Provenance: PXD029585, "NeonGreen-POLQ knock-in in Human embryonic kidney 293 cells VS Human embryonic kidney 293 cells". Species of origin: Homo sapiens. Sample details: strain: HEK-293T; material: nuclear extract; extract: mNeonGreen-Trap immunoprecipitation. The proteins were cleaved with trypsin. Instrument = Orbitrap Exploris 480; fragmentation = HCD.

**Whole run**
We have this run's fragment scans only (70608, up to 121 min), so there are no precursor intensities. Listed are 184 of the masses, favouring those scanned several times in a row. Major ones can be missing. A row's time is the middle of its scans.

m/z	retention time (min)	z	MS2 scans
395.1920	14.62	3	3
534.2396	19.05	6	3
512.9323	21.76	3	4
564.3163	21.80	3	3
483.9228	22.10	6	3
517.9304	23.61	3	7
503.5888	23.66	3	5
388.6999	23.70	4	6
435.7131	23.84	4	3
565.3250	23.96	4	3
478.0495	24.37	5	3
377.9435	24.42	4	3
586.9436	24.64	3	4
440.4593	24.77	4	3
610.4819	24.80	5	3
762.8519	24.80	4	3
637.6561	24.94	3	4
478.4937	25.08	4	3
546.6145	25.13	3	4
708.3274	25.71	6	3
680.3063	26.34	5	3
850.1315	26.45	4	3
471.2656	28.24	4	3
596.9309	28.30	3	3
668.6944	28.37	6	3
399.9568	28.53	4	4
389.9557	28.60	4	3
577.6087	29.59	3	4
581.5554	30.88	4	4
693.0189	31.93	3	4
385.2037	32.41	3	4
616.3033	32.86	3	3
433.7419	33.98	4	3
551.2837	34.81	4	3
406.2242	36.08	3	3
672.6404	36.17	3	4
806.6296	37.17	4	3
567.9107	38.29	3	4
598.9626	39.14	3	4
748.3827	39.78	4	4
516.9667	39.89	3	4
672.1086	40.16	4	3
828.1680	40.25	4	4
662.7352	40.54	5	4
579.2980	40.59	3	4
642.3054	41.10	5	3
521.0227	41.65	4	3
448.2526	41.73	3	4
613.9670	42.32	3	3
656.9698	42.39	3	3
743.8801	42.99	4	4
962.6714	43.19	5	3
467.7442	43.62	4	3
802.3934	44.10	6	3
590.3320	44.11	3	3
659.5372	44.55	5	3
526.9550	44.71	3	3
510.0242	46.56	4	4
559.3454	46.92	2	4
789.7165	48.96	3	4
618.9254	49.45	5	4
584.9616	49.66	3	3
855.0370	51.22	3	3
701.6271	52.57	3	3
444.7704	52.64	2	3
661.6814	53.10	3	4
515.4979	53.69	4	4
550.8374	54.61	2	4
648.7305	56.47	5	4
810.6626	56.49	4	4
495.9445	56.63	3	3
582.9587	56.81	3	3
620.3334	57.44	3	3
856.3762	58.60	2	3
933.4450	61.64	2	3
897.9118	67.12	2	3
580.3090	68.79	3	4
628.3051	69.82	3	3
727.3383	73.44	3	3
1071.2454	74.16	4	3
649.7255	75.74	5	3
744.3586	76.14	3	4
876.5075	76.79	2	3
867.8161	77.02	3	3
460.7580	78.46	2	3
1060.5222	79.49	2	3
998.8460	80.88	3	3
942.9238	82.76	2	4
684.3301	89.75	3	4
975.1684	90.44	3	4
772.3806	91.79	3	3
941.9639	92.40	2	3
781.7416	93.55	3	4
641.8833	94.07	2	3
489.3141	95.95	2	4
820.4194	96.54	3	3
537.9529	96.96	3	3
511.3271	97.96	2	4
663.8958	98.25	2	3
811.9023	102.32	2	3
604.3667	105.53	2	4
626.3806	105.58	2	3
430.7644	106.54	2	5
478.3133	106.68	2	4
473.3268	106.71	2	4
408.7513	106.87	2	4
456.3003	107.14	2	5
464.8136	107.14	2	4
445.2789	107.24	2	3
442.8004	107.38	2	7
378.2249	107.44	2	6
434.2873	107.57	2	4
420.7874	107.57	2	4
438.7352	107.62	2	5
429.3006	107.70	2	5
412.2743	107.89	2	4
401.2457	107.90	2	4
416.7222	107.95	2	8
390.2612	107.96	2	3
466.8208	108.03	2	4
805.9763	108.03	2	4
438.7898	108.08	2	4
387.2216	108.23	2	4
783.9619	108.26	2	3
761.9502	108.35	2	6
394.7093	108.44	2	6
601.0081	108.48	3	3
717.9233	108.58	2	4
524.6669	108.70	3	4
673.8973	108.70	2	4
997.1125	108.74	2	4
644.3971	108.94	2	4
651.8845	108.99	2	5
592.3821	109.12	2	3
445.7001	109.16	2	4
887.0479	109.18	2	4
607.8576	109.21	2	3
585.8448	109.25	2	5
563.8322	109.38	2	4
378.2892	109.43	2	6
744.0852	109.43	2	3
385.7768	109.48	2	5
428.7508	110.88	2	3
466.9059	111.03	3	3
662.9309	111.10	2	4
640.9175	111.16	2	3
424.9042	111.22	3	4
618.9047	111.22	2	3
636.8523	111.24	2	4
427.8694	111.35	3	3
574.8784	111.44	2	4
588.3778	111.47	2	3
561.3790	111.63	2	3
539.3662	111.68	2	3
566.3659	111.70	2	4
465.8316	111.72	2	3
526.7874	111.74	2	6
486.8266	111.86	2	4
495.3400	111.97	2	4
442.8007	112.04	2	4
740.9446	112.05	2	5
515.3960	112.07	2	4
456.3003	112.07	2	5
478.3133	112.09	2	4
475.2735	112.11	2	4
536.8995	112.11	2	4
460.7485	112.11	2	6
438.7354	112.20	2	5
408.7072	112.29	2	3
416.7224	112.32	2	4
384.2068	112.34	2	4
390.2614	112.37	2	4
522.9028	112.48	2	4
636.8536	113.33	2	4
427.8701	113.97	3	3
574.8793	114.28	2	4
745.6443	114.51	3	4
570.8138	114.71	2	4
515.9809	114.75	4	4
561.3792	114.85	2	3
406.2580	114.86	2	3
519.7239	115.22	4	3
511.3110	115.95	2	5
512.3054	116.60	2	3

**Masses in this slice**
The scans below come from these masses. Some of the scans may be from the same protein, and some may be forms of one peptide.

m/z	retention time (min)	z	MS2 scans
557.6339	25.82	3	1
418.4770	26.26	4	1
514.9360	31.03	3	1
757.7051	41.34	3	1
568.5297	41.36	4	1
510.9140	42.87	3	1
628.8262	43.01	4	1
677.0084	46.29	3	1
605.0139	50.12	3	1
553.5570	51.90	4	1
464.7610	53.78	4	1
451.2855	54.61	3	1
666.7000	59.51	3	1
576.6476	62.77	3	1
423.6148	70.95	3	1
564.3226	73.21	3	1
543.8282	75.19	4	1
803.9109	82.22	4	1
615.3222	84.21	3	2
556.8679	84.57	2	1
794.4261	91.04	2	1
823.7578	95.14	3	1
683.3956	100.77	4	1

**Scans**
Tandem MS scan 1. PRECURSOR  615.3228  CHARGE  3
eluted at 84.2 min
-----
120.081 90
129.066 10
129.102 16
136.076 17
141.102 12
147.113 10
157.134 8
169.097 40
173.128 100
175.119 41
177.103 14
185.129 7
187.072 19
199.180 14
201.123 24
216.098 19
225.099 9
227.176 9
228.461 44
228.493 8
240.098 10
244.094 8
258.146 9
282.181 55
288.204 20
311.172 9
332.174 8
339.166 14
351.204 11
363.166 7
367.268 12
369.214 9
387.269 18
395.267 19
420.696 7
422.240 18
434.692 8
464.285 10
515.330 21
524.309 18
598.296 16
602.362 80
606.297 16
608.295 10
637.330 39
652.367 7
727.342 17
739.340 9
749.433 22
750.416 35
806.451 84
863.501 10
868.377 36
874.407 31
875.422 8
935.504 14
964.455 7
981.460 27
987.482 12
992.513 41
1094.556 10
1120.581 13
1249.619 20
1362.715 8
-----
ID: LGWHNMELLLSQFQK
Certainty: firm, 99%
Also possible: none found
Peak assignments: y1 at 147.113, y3 at 422.240, y5 at 637.330, y6 at 750.416, y7 at 863.501, b5 at 608.295, b6 at 739.340, b7 at 868.377, b7(2+) at 434.692, b8 at 981.460, b9 at 1094.556, y1-H2O at 129.102, y2-NH3 at 258.146, SQF internal at 363.166, imm F at 120.081

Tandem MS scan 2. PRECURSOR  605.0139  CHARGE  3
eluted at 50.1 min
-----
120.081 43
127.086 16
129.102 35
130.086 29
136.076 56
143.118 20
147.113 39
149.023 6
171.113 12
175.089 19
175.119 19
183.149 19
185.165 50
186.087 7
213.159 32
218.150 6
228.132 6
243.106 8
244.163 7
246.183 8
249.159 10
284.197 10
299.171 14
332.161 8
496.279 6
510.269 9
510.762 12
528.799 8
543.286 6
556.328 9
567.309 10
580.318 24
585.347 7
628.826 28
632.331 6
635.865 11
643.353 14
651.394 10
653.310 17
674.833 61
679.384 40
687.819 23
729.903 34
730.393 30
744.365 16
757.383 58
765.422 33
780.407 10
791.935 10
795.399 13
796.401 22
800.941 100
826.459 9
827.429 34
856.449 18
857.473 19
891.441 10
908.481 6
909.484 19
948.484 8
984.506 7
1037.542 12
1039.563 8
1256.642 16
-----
ID: VLAATSTLSSGVNLPARR
Certainty: firm, 99%
Also possible: none found
Peak assignments: y1 at 175.119, y10(2+) at 528.799, y12(2+) at 635.865, y13(2+) at 679.384, y14(2+) at 729.903, y15(2+) at 765.422, y16(2+) at 800.941, b2 at 213.159, b3 at 284.197, y10-NH3 at 1039.563, y16-H2O(2+) at 791.935, b9-H2O at 826.459, a2 at 185.165

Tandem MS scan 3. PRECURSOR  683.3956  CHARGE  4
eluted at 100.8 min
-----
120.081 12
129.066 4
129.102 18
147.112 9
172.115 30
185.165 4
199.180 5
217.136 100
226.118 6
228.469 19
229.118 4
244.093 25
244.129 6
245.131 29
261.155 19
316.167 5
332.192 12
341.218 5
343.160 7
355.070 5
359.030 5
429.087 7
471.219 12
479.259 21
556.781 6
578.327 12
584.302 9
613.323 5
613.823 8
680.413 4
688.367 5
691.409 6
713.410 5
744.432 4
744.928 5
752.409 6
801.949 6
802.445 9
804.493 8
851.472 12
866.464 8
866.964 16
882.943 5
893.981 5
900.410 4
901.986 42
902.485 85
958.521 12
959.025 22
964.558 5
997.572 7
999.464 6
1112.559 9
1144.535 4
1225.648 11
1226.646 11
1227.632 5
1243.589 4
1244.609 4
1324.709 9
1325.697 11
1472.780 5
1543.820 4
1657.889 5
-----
ID: RFFTSLVLLDLISEVPLREINQK
Certainty: fair, 80%
Also possible: RFFTSLVLLDLISEVPLREIQNK - speculative, 5%
The peaks leave doubt about the order of one residue pair.
Peak assignments, taking the likeliest candidate: y1 at 147.112, y8 at 997.572, y12(2+) at 713.410, b6 at 752.409, b7 at 851.472, b8 at 964.558, y1-H2O at 129.102, y5-H2O at 613.323, b13-H2O(2+) at 744.432, b13-NH3(2+) at 744.928, imm F at 120.081
Further peaks fit a co-eluting peptide: MLAEDELRDAVLLVFANK, charge 3, m/z 683.03; its peaks: b2 at 245.131, y2 at 261.155, b3 at 316.167, y3 at 332.192, y4 at 479.259, y5 at 578.327, y6 at 691.409, y7 at 804.493, b11 at 1243.589

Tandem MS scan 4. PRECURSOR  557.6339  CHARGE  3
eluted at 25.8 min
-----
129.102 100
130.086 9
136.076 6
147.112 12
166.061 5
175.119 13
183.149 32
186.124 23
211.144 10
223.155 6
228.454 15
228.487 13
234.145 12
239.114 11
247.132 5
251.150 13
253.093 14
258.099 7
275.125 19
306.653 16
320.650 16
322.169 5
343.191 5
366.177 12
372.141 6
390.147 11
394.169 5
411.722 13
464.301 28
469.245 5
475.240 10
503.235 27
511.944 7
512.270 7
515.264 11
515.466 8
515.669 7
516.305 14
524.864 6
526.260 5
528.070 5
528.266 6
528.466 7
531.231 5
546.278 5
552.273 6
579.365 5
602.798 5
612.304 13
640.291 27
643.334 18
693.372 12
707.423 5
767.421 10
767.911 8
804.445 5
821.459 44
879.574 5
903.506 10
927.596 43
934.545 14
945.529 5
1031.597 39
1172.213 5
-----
ID: HHDIHPINQYLRK
Certainty: firm, 99%
Also possible: none found
Peak assignments: y1 at 147.112, y4 at 579.365, y5 at 707.423, y6 at 821.459, y7 at 934.545, y8 at 1031.597, y8(2+) at 516.305, y12(2+) at 767.421, y12(3+) at 511.944, b2 at 275.125, b3 at 390.147, b4 at 503.235, b5 at 640.291, b5(2+) at 320.650, y1-H2O at 129.102, y1-NH3 at 130.086, y6-NH3 at 804.445, b3-H2O at 372.141, a2 at 247.132, a4 at 475.240, HDI internal at 366.177, imm Y at 136.076

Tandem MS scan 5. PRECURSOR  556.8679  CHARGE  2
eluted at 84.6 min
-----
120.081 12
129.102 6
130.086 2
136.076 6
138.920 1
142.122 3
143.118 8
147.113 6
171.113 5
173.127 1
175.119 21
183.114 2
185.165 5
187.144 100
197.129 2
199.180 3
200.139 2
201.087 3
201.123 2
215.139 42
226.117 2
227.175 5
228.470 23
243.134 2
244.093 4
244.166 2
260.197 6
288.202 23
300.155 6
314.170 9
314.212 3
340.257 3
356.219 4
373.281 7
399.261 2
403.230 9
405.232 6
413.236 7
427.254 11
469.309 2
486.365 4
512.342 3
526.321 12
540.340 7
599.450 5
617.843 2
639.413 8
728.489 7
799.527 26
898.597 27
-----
ID: TLVAELLILK
Certainty: firm, 99%
Also possible: none found
Peak assignments: y1 at 147.113, y2 at 260.197, y3 at 373.281, y4 at 486.365, y5 at 599.450, y6 at 728.489, y7 at 799.527, y8 at 898.597, b2 at 215.139, y1-H2O at 129.102, y1-NH3 at 130.086, b2-H2O at 197.129, a2 at 187.144, VA-CO internal at 143.118, VA internal at 171.113, LL-CO internal at 199.180, AE internal at 201.087, LL internal at 227.175, EL internal at 243.134, VAE internal at 300.155, AEL internal at 314.170, LLI internal at 340.257, ELL internal at 356.219, LVAE internal at 413.236, AELL internal at 427.254

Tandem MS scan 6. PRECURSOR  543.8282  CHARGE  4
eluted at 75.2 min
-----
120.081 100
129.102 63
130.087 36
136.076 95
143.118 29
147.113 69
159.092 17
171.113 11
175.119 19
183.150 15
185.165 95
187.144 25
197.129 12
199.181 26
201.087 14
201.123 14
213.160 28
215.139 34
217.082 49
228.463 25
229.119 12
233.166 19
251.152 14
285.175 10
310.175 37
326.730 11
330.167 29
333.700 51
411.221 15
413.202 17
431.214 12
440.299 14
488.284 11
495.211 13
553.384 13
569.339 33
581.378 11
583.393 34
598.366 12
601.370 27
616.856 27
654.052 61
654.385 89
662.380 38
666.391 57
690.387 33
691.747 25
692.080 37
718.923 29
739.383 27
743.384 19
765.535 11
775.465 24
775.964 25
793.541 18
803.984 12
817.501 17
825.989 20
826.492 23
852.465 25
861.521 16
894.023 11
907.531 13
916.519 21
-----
ID: VIIRTPIFGGRPLDILTYK
Certainty: good, 90%
Also possible: none found
Peak assignments: y1 at 147.113, y2 at 310.175, y3 at 411.221, y11(2+) at 616.856, y12(2+) at 690.387, y17(3+) at 654.052, y18(3+) at 691.747, b2 at 213.160, b5 at 583.393, y1-H2O at 129.102, y1-NH3 at 130.087, b4-NH3(2+) at 233.166, a2 at 185.165, imm F at 120.081, imm Y at 136.076, y17(3+) 13C at 654.385, y18(3+) 13C at 692.080

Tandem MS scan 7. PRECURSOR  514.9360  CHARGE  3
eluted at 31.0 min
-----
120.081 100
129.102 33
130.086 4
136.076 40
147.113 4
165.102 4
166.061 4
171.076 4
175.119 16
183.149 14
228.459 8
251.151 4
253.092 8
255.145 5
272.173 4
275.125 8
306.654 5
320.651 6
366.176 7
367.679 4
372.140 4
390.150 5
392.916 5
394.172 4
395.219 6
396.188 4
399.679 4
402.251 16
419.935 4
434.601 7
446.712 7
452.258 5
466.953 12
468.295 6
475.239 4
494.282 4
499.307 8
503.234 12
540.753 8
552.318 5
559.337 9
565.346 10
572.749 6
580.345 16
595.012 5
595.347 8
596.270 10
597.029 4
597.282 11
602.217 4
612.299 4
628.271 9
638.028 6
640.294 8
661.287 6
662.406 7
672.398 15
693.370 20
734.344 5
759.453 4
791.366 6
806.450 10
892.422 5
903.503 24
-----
Compared with scan 4, this peptide measures about 128.09 Da lighter. The peaks in common include scan 4's b2, b3, b4, b5 and b5(2+). Shifted by that mass, divided by the ion's charge: scan 4's y6 to 693.370 (y5 here), y7 to 806.450 (y6 here), y8 to 903.503 (y7 here), y8(2+) to 452.258 (y7(2+) here).
ID: HHDIHPINQYLR
Certainty: firm, 99%
Also possible: none found
Peak assignments: y1 at 175.119, y5 at 693.370, y6 at 806.450, y7 at 903.503, y7(2+) at 452.258, b2 at 275.125, b3 at 390.150, b4 at 503.234, b5 at 640.294, b5(2+) at 320.651, y6-NH3(2+) at 395.219, b3-H2O at 372.140, a4 at 475.239, a5 at 612.299, HDI internal at 366.176, imm Y at 136.076

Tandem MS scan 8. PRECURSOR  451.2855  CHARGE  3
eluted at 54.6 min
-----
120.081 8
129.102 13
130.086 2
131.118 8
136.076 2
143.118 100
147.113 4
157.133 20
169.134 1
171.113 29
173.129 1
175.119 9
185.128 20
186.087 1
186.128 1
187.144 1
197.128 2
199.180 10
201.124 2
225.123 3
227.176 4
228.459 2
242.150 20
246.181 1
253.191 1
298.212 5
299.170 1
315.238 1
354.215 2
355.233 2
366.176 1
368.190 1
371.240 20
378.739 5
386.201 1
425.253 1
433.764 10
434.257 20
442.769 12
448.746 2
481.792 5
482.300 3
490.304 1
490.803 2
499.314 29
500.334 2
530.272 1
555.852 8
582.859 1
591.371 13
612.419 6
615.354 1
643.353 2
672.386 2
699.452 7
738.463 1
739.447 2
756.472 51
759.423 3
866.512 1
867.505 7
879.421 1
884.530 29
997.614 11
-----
ID: GIALLQGSLKPVR
Certainty: firm, 99%
Also possible: none found
Peak assignments: y1 at 175.119, y3 at 371.240, y5 at 612.419, y6 at 699.452, y7 at 756.472, y7(2+) at 378.739, y8 at 884.530, y8(2+) at 442.769, y9 at 997.614, y9(2+) at 499.314, y10(2+) at 555.852, y11(2+) at 591.371, b2 at 171.113, b3 at 242.150, b4 at 355.233, y3-NH3 at 354.215, y7-H2O at 738.463, y7-NH3 at 739.447, y8-H2O at 866.512, y8-NH3 at 867.505, y8-H2O(2+) at 433.764, y8-NH3(2+) at 434.257, y9-H2O(2+) at 490.304, y11-NH3(2+) at 582.859, a2 at 143.118, IA-CO internal at 157.133, PV-CO internal at 169.134, SL-CO internal at 173.129, IA internal at 185.128, QG internal at 186.087, PV internal at 197.128, LL-CO internal at 199.180, SL internal at 201.124, LL internal at 227.176, IAL internal at 298.212, LQG internal at 299.170, LQGS internal at 386.201

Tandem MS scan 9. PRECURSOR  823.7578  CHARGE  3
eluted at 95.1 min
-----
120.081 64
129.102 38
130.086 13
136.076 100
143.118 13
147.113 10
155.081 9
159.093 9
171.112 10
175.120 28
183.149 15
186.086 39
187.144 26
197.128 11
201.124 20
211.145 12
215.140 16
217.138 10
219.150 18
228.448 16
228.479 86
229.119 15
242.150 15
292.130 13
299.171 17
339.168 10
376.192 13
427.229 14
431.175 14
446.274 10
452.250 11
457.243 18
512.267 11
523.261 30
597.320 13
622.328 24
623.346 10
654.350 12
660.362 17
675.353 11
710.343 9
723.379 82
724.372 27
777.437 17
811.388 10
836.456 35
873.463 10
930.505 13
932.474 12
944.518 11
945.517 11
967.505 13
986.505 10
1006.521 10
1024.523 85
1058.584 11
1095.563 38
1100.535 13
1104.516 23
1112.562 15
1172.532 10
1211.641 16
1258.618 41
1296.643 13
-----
ID: GQIQSLQQSAAVYAGMITVFSNR
Certainty: firm, 99%
Also possible: none found
Peak assignments: y1 at 175.120, y3 at 376.192, y4 at 523.261, y5 at 622.328, y6 at 723.379, y7 at 836.456, y8 at 967.505, y9 at 1024.523, y10 at 1095.563, y11 at 1258.618, y20(3+) at 724.372, b2 at 186.086, b3 at 299.171, b4 at 427.229, b11 at 1112.562, b12 at 1211.641, y9-H2O at 1006.521, AV-CO internal at 143.118, AV internal at 171.112, IT-CO internal at 187.144, IT-H2O internal at 197.128, SL internal at 201.124, IT internal at 215.140, QI internal at 242.150, YAG internal at 292.130, imm F at 120.081, imm Y at 136.076
Further peaks fit a co-eluting peptide: IDSDLGDAWAFFYK, charge 2, m/z 824.39; its peaks: y1 at 147.113, b2 at 229.119, b4 at 431.175, y3 at 457.243, y5 at 675.353, y9 at 1104.516

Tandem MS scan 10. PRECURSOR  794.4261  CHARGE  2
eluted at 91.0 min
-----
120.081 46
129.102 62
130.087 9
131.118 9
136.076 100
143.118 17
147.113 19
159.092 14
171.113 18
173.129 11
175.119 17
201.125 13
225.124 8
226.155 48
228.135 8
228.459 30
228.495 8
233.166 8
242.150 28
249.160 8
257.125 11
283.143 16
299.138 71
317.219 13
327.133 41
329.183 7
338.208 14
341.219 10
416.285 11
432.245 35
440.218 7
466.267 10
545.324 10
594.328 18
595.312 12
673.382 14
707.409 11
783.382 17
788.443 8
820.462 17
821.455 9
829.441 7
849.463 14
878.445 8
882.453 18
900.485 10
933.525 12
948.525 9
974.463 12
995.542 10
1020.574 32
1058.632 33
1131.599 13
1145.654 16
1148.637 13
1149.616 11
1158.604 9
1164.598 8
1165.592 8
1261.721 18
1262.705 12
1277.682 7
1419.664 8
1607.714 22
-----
ID: YYLQSLFQEVGIK
Certainty: firm, 99%
Also possible: none found
Peak assignments: y1 at 147.113, y3 at 317.219, y4 at 416.285, y5 at 545.324, y6 at 673.382, y7 at 820.462, y8 at 933.525, y9 at 1020.574, y10 at 1148.637, y11 at 1261.721, b2 at 327.133, b3 at 440.218, y1-H2O at 129.102, y1-NH3 at 130.087, y10-NH3 at 1131.599, a2 at 299.138, LQS internal at 329.183, imm F at 120.081, imm Y at 136.076

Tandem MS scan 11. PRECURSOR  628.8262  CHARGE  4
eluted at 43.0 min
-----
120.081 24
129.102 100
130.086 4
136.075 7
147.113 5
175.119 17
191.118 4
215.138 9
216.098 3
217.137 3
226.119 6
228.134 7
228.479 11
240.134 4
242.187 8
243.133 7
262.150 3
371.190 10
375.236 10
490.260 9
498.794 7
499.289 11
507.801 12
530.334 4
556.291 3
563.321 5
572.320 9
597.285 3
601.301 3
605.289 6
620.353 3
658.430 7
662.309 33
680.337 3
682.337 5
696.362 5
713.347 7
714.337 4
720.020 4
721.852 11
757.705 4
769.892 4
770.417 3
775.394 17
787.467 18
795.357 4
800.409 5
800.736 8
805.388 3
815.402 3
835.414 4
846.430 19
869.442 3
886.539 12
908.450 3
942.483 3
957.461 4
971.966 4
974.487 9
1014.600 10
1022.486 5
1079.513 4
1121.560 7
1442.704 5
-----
ID: IKLNTEENKPSHFQALGDDISR
Certainty: firm, 99%
Also possible: none found
Peak assignments: y1 at 175.119, y2 at 262.150, y3 at 375.236, y4 at 490.260, y5 at 605.289, y6 at 662.309, y7 at 775.394, y8 at 846.430, y9 at 974.487, y10 at 1121.560, y13 at 1442.704, y13(2+) at 721.852, y17(2+) at 971.966, y18(2+) at 1022.486, y19(2+) at 1079.513, y19(3+) at 720.020, y20(3+) at 757.705, y21(3+) at 800.409, b2 at 242.187, b8 at 942.483, b12(2+) at 696.362, b13(2+) at 769.892, b14(3+) at 556.291, b15(2+) at 869.442, b19(3+) at 713.347, y9-NH3 at 957.461, NT internal at 216.098, LN internal at 228.134, imm F at 120.081
Further peaks fit a co-eluting peptide: LEQVEKELLR, charge 2, m/z 628.86; its peaks: b2 at 243.133, b3 at 371.190, y6 at 787.467, y7 at 886.539, y8 at 1014.600

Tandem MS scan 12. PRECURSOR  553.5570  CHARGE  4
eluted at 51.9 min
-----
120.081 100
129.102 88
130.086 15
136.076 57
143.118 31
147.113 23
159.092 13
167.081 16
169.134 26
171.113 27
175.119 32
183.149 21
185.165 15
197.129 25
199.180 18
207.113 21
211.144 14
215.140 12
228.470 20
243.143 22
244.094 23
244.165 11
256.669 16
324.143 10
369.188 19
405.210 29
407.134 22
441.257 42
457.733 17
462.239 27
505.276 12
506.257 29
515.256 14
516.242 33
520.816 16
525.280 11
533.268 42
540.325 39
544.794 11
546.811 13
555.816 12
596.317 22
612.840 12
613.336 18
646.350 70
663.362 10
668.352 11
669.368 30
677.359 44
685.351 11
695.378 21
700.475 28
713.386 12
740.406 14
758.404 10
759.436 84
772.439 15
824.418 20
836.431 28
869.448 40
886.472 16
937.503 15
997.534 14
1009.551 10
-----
ID: GRGVAVEAEKINEVLIQNGSK
Certainty: firm, 99%
Also possible: none found
Peak assignments: y1 at 147.113, y4 at 405.210, y5 at 533.268, y6 at 646.350, y7 at 759.436, b5 at 441.257, b6 at 540.325, b7 at 669.368, b8 at 740.406, b9 at 869.448, b10 at 997.534, b11(2+) at 555.816, b12(2+) at 612.840, b13(2+) at 677.359, y1-H2O at 129.102, y1-NH3 at 130.086, y5-H2O at 515.256, y5-NH3 at 516.242, b11-H2O(2+) at 546.811, b13-H2O(2+) at 668.352

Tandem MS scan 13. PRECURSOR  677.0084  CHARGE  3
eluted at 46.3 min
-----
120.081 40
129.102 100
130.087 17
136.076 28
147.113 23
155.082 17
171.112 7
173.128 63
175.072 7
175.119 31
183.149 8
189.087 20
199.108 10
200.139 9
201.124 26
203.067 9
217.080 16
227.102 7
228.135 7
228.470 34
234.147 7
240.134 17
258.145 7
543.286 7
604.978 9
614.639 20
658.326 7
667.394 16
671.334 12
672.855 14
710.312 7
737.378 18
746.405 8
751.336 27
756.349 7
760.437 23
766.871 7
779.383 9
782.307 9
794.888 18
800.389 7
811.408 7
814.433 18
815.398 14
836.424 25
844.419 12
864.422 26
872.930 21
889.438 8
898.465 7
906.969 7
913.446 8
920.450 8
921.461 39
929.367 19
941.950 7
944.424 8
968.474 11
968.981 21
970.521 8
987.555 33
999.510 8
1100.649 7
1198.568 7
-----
ID: SEGQHENFLNISRLQEK
Certainty: good, 90%
Also possible: none found
Peak assignments: y1 at 147.113, y6 at 760.437, y8 at 987.555, y9 at 1100.649, y13(2+) at 814.433, y15(2+) at 906.969, y15(3+) at 604.978, b2 at 217.080, b7 at 782.307, b8 at 929.367, b16(2+) at 941.950, y1-H2O at 129.102, y1-NH3 at 130.087, y2-H2O at 258.145, y8-NH3 at 970.521, y11-NH3(2+) at 672.855, y12-NH3(2+) at 737.378, y15-NH3(2+) at 898.465, a2 at 189.087, precursor-NH3(3+) at 671.334, imm F at 120.081

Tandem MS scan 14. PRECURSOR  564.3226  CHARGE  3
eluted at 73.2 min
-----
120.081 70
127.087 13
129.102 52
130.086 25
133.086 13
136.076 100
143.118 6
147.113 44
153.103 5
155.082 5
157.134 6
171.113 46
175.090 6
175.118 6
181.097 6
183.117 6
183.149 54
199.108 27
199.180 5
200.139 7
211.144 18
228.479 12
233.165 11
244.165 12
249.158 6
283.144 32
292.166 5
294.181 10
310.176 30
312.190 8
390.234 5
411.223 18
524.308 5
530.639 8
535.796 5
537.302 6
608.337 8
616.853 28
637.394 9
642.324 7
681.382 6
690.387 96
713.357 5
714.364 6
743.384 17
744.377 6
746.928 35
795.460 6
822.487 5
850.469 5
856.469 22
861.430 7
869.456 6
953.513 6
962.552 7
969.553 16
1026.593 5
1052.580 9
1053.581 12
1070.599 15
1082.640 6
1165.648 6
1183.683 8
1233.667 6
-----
Relative to scan 6, the neutral mass is about 481.34 Da lighter. The peaks in common include that scan's y1, y2, y3, y11(2+) and y12(2+).
ID: TPIFGGRPLDILTYK
Certainty: firm, 99%
Also possible: none found
Peak assignments: y1 at 147.113, y2 at 310.176, y3 at 411.223, y4 at 524.308, y5 at 637.394, y8 at 962.552, y11(2+) at 616.853, y12(2+) at 690.387, y13(2+) at 746.928, y14(2+) at 795.460, y14(3+) at 530.639, b2 at 199.108, b3 at 312.190, y1-H2O at 129.102, y1-NH3 at 130.086, y2-H2O at 292.166, y11-NH3(2+) at 608.337, y12-H2O(2+) at 681.382, b2-H2O at 181.097, b3-H2O at 294.181, a2 at 171.113, PI-CO internal at 183.149, PI internal at 211.144, imm F at 120.081, imm Y at 136.076

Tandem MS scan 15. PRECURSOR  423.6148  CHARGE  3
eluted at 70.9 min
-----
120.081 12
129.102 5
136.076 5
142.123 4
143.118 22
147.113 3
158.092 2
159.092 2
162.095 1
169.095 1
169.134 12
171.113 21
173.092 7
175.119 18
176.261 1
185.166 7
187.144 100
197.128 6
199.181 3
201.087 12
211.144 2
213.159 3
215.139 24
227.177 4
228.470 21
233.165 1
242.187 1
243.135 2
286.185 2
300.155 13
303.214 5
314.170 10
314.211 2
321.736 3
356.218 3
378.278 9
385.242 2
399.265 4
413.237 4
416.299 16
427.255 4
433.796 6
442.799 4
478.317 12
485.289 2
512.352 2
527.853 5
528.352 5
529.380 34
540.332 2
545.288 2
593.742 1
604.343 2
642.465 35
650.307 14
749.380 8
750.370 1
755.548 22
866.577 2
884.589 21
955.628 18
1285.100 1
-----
Against scan 5, the neutral mass is about 156.10 Da heavier. The peaks in common include that scan's b2. Moved by the same mass: scan 5's y1 to 303.214 (y2 here), y2 to 416.299 (y3 here), y3 to 529.380 (y4 here), y4 to 642.465 (y5 here), y5 to 755.548 (y6 here).
ID: TLVAELLILKR
Certainty: firm, 99%
Also possible: none found
Peak assignments: y1 at 175.119, y2 at 303.214, y3 at 416.299, y4 at 529.380, y5 at 642.465, y5(2+) at 321.736, y6 at 755.548, y6(2+) at 378.278, y7 at 884.589, y7(2+) at 442.799, y8 at 955.628, y8(2+) at 478.317, y9(2+) at 527.853, b2 at 215.139, b4 at 385.242, y1-NH3 at 158.092, y2-NH3 at 286.185, y4-NH3 at 512.352, y7-H2O at 866.577, y7-H2O(2+) at 433.796, b2-H2O at 197.128, a2 at 187.144, VA-CO internal at 143.118, VA internal at 171.113, AE-CO internal at 173.092, LV-CO internal at 185.166, LL-CO internal at 199.181, AE internal at 201.087, LV internal at 213.159, LL internal at 227.177, LK internal at 242.187, EL internal at 243.135, VAE internal at 300.155, AEL internal at 314.170, ELL internal at 356.218, LVAE internal at 413.237, AELL internal at 427.255, y9(2+) 13C at 528.352

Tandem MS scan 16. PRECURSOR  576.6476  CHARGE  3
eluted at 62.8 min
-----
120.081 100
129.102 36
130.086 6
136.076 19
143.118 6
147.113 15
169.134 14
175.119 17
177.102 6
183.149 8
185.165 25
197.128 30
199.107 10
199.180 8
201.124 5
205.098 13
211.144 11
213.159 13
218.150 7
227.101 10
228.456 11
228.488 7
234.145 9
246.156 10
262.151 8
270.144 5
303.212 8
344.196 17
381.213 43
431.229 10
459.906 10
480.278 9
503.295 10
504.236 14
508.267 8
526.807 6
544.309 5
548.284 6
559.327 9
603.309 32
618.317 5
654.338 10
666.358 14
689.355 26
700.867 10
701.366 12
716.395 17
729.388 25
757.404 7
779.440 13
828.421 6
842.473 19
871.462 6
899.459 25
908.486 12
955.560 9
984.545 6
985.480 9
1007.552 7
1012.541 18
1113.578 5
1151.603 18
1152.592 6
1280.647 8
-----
ID: GLTEREAAALIVEEAR
Certainty: good, 90%
Also possible: none found
Peak assignments: y1 at 175.119, y2 at 246.156, y4 at 504.236, y5 at 603.309, y6 at 716.395, b8 at 828.421, b9 at 899.459, b10 at 1012.541, a2 at 143.118, a9 at 871.462, a10 at 984.545

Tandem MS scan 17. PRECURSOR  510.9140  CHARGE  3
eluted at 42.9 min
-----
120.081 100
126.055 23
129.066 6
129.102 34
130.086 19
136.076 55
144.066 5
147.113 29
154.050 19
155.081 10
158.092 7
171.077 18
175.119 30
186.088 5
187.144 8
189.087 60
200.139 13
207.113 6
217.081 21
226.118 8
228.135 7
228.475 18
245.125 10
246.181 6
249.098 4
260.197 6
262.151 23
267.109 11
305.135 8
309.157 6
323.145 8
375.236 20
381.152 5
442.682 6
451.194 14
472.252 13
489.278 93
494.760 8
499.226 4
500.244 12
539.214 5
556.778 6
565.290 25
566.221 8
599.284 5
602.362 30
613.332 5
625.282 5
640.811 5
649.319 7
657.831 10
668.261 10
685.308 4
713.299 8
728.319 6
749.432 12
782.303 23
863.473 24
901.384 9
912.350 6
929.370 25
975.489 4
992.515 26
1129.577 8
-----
Compared with scan 13, the neutral mass is about 498.28 Da lighter. Shared peaks include that scan's b2, b7 and b8. Shifted by that mass, divided by the ion's charge: scan 13's y6 to 262.151 (y2 here), y8 to 489.278 (y4 here), y9 to 602.362 (y5 here), y13(2+) to 565.290 (y9(2+) here), y15(2+) to 657.831 (y11(2+) here).
ID: SEGQHENFLNISR
Certainty: firm, 99%
Also possible: none found
Peak assignments: y1 at 175.119, y2 at 262.151, y3 at 375.236, y4 at 489.278, y5 at 602.362, y6 at 749.432, y7 at 863.473, y8 at 992.515, y9 at 1129.577, y9(2+) at 565.290, y11(2+) at 657.831, b2 at 217.081, b6 at 668.261, b7 at 782.303, b8 at 929.370, y1-NH3 at 158.092, y2-NH3 at 245.125, y4-NH3 at 472.252, y8-NH3 at 975.489, y9-NH3(2+) at 556.778, y11-NH3(2+) at 649.319, b8-NH3 at 912.350, a2 at 189.087, a8 at 901.384, GQ internal at 186.088, LN-CO internal at 200.139, LN internal at 228.135, HE-H2O internal at 249.098, HE internal at 267.109, GQH internal at 323.145, HEN internal at 381.152, imm F at 120.081

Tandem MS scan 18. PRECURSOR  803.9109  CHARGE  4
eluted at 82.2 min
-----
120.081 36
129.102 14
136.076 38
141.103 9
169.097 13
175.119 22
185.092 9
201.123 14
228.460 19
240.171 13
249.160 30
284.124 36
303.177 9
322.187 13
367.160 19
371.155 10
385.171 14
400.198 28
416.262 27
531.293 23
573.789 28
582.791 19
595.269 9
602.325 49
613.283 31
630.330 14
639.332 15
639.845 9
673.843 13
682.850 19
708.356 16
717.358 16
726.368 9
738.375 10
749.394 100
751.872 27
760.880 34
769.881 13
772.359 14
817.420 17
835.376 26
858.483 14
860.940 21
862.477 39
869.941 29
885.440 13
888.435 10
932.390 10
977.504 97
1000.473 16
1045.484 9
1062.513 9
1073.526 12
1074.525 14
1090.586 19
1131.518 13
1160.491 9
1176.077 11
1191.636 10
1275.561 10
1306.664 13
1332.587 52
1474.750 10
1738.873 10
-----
ID: VYHPTHLGSATLSSSLSPADTLDIFADLQR
Certainty: firm, 99%
Also possible: none found
Peak assignments: y1 at 175.119, y2 at 303.177, y3 at 416.262, y4 at 531.293, y5 at 602.325, y6 at 749.394, y7 at 862.477, y8 at 977.504, y9 at 1090.586, y10 at 1191.636, y11 at 1306.664, y13 at 1474.750, y28(4+) at 738.375, b3 at 400.198, b11(2+) at 582.791, b12(2+) at 639.332, b13(2+) at 682.850, b14(2+) at 726.368, b15(2+) at 769.881, b17 at 1738.873, b17(2+) at 869.941, b21(3+) at 708.356, b23(2+) at 1176.077, b11-H2O(2+) at 573.789, b12-H2O(2+) at 630.330, b13-H2O(2+) at 673.843, b15-H2O(2+) at 760.880, b16-H2O(2+) at 817.420, b17-H2O(2+) at 860.940, PA-CO internal at 141.103, PA internal at 169.097, SP internal at 185.092, LS internal at 201.123, PAD internal at 284.124, SPAD internal at 371.155, PADT internal at 385.171, PADTLD internal at 613.283, imm F at 120.081, imm Y at 136.076
Further peaks fit a co-eluting peptide: YLGGSMDLSTFDFR, charge 2, m/z 804.87; its peaks: y2 at 322.187, y6 at 772.359, y7 at 885.440, y8 at 1000.473, y9 at 1131.518, y11 at 1275.561, y12 at 1332.587

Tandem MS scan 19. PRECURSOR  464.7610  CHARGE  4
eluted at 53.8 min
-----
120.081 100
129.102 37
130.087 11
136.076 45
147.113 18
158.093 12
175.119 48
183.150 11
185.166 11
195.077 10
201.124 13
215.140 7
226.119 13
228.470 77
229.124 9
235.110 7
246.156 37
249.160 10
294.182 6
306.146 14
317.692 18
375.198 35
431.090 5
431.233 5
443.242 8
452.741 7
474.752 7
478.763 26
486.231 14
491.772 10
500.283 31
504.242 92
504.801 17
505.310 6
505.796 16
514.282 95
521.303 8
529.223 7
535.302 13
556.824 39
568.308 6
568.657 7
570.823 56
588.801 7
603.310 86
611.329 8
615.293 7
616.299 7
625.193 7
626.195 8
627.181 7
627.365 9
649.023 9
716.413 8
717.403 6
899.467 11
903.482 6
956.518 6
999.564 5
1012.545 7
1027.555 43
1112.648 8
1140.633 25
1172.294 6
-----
Relative to scan 16, the neutral mass is about 128.09 Da heavier. Recurring here: scan 16's y1, y2, y4 and y5. Moved by the same mass: scan 16's b8 to 956.518 (b9 here), b9 to 1027.555 (b10 here), b10 to 1140.633 (b11 here).
ID: KGLTEREAAALIVEEAR
Certainty: firm, 99%
Also possible: none found
Peak assignments: y1 at 175.119, y2 at 246.156, y3 at 375.198, y4 at 504.242, y5 at 603.310, b8(2+) at 443.242, b9 at 956.518, b9(2+) at 478.763, b10 at 1027.555, b10(2+) at 514.282, b11 at 1140.633, b11(2+) at 570.823, b12(2+) at 627.365, y1-NH3 at 158.093, y4-H2O at 486.231, a10 at 999.564, a11 at 1112.648, LT internal at 215.140, LTER internal at 500.283

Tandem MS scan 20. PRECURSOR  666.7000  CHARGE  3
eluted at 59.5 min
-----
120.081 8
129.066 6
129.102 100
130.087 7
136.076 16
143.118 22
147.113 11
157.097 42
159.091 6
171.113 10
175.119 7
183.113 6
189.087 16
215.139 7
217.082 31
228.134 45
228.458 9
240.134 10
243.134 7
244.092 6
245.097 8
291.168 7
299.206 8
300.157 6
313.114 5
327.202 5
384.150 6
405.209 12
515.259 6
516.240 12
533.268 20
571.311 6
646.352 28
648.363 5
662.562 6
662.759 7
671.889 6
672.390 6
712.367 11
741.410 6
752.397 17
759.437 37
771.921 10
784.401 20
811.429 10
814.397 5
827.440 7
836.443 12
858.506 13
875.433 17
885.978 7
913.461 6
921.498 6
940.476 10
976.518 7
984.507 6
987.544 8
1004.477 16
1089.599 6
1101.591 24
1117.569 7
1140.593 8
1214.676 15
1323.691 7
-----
Against scan 12, the neutral mass is about 213.12 Da lighter. Shared peaks include that scan's y1, y4, y5, y6 and y7. Moved by the same mass: that scan's b5 to 228.134 (b3 here), b6 to 327.202 (b4 here).
ID: GVAVEAEKINEVLIQNGSK
Certainty: firm, 99%
Also possible: none found
Peak assignments: y1 at 147.113, y3 at 291.168, y4 at 405.209, y5 at 533.268, y6 at 646.352, y7 at 759.437, y8 at 858.506, y9 at 987.544, y10 at 1101.591, y11 at 1214.676, y12(2+) at 671.889, y14(2+) at 771.921, y15(2+) at 836.443, y16(2+) at 885.978, y17(2+) at 921.498, b2 at 157.097, b3 at 228.134, b4 at 327.202, b11 at 1140.593, y1-NH3 at 130.087, y5-H2O at 515.259, y5-NH3 at 516.240, y15-H2O(2+) at 827.440, a2 at 129.102, a4 at 299.206, VA-CO internal at 143.118, VA internal at 171.113, NE internal at 244.092, AVE internal at 300.157, y12(2+) 13C at 672.390

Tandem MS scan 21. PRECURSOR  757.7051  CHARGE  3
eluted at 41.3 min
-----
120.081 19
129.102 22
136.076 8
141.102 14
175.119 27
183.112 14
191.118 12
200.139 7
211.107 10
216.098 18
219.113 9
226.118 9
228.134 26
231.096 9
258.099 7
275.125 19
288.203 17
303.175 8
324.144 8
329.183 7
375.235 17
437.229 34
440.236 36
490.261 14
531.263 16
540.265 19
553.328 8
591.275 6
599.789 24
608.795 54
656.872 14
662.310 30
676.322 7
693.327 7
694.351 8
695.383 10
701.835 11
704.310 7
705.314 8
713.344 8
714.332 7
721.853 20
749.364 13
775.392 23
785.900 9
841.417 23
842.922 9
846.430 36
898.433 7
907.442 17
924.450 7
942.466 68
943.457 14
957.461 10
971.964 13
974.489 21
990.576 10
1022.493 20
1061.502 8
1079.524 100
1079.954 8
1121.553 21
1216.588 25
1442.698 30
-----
Compared with scan 11, this peptide measures about 241.18 Da lighter. Shared peaks include that scan's y7, y8, y9, y10, y13, y13(2+), y17(2+) and y18(2+).
ID: LNTEENKPSHFQALGDDISR
Certainty: firm, 99%
Also possible: none found
Peak assignments: y1 at 175.119, y3 at 375.235, y4 at 490.261, y6 at 662.310, y7 at 775.392, y8 at 846.430, y9 at 974.489, y10 at 1121.553, y13 at 1442.698, y13(2+) at 721.853, y14(2+) at 785.900, y15(2+) at 842.922, y16(2+) at 907.442, y17(2+) at 971.964, y18(2+) at 1022.493, b2 at 228.134, b3 at 329.183, b12(2+) at 713.344, y9-NH3 at 957.461, y16-H2O(2+) at 898.433, b2-NH3 at 211.107, a2 at 200.139, NT internal at 216.098, TE internal at 231.096, imm F at 120.081

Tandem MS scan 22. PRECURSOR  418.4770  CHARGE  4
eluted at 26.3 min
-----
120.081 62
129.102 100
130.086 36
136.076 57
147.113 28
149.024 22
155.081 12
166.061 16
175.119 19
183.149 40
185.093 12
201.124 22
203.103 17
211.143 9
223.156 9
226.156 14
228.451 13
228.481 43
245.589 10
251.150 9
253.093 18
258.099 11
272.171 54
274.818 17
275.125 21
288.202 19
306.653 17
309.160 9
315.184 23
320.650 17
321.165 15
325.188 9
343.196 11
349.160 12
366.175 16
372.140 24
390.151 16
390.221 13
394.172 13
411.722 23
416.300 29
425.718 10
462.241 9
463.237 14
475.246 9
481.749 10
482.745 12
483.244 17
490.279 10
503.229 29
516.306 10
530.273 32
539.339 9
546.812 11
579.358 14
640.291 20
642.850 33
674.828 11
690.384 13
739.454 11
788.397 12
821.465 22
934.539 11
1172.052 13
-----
Same neutral mass as scan 4, in a different charge state and at about the same time. Shared peaks include that scan's b4, b5, b5(2+), y1, y4, y6, y7 and y8(2+).
ID: HHDIHPINQYLRK
Certainty: firm, 99%
Also possible: none found
Peak assignments: y1 at 147.113, y3 at 416.300, y4 at 579.358, y6 at 821.465, y7 at 934.539, y8(2+) at 516.306, y9(3+) at 390.221, b2 at 275.125, b3 at 390.151, b4 at 503.229, b5 at 640.291, b5(2+) at 320.650, b7(2+) at 425.718, b8(2+) at 482.745, y1-H2O at 129.102, y1-NH3 at 130.086, y5-NH3 at 690.384, b3-H2O at 372.140, PIN internal at 325.188, HDI internal at 366.175, HPIN internal at 462.241, imm Y at 136.076

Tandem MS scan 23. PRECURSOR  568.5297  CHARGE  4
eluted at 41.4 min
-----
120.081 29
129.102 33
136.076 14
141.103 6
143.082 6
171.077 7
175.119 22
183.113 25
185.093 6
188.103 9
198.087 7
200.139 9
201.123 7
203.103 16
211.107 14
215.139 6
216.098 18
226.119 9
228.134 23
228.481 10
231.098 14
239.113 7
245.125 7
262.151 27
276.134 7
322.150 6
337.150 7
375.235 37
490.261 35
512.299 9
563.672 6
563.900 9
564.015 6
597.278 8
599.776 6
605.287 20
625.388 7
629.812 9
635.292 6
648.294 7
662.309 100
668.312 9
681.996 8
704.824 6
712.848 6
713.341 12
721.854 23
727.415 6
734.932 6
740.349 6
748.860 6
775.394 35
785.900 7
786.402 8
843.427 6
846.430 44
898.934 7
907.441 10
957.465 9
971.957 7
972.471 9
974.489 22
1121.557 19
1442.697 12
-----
Same neutral mass as scan 21, in a different charge state and at about the same time. Shared peaks include that scan's y8, y9, y10, y13, y13(2+), y14(2+), y16(2+) and y17(2+).
ID: LNTEENKPSHFQALGDDISR
Certainty: firm, 99%
Also possible: none found
Peak assignments: y1 at 175.119, y2 at 262.151, y3 at 375.235, y4 at 490.261, y5 at 605.287, y6 at 662.309, y7 at 775.394, y8 at 846.430, y9 at 974.489, y10 at 1121.557, y11(2+) at 629.812, y13 at 1442.697, y13(2+) at 721.854, y14(2+) at 785.900, y16(2+) at 907.441, y17(2+) at 971.957, y18(3+) at 681.996, b2 at 228.134, b12(2+) at 713.341, b13(2+) at 748.860, y2-NH3 at 245.125, y9-NH3 at 957.465, y13-H2O(2+) at 712.848, y16-NH3(2+) at 898.934, b2-NH3 at 211.107, b12-NH3(2+) at 704.824, b13-NH3(2+) at 740.349, a2 at 200.139, IS-H2O internal at 183.113, PS internal at 185.093, NT-CO internal at 188.103, NT-H2O internal at 198.087, IS internal at 201.123, TE-CO internal at 203.103, NT internal at 216.098, TE internal at 231.098, FQ internal at 276.134, PSH internal at 322.150, PSHFQ internal at 597.278, PSHFQA internal at 668.312, imm F at 120.081, y14(2+) 13C at 786.402

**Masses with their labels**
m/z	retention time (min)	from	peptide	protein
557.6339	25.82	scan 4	HHDIHPINQYLRK	POLQ
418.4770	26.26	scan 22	HHDIHPINQYLRK	POLQ
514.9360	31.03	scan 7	HHDIHPINQYLR	POLQ
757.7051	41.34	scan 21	LNTEENKPSHFQALGDDISR	POLQ
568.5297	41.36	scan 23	LNTEENKPSHFQALGDDISR	POLQ
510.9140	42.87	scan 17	SEGQHENFLNISR	POLQ
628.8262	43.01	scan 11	IKLNTEENKPSHFQALGDDISR	POLQ
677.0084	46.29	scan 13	SEGQHENFLNISRLQEK	POLQ
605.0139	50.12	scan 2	VLAATSTLSSGVNLPARR	POLQ
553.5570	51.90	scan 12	GRGVAVEAEKINEVLIQNGSK	POLQ
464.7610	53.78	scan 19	KGLTEREAAALIVEEAR	POLQ
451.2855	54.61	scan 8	GIALLQGSLKPVR	POLQ
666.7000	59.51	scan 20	GVAVEAEKINEVLIQNGSK	POLQ
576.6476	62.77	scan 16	GLTEREAAALIVEEAR	POLQ
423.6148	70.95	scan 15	TLVAELLILKR	POLQ
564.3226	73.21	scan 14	TPIFGGRPLDILTYK	POLQ
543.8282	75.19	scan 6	VIIRTPIFGGRPLDILTYK	POLQ
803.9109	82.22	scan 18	VYHPTHLGSATLSSSLSPADTLDIFADLQR	POLQ
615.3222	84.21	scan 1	LGWHNMELLLSQFQK	POLQ
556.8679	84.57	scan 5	TLVAELLILK	POLQ
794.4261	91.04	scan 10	YYLQSLFQEVGIK	POLQ
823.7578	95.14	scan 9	GQIQSLQQSAAVYAGMITVFSNR	POLQ
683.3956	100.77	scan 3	RFFTSLVLLDLISEVPLREINQK (uncertain)	POLQ, if the peptide is right

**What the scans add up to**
- Scans 1, 2, 4, 5, 6, 7, 8, 9, 10, 11, 12, 13, 14, 15, 16, 17, 18, 19, 20, 21, 22 and 23: 20 peptides of DNA polymerase theta (POLQ, O75417). These scans cover residues 122-132, 155-167, 439-475, 504-516, 608-637, 746-783, 868-884, 1158-1178, 1186-1198, 1240-1261 and 1278-1294 of its 2590 residues. Scan 3 may belong here too.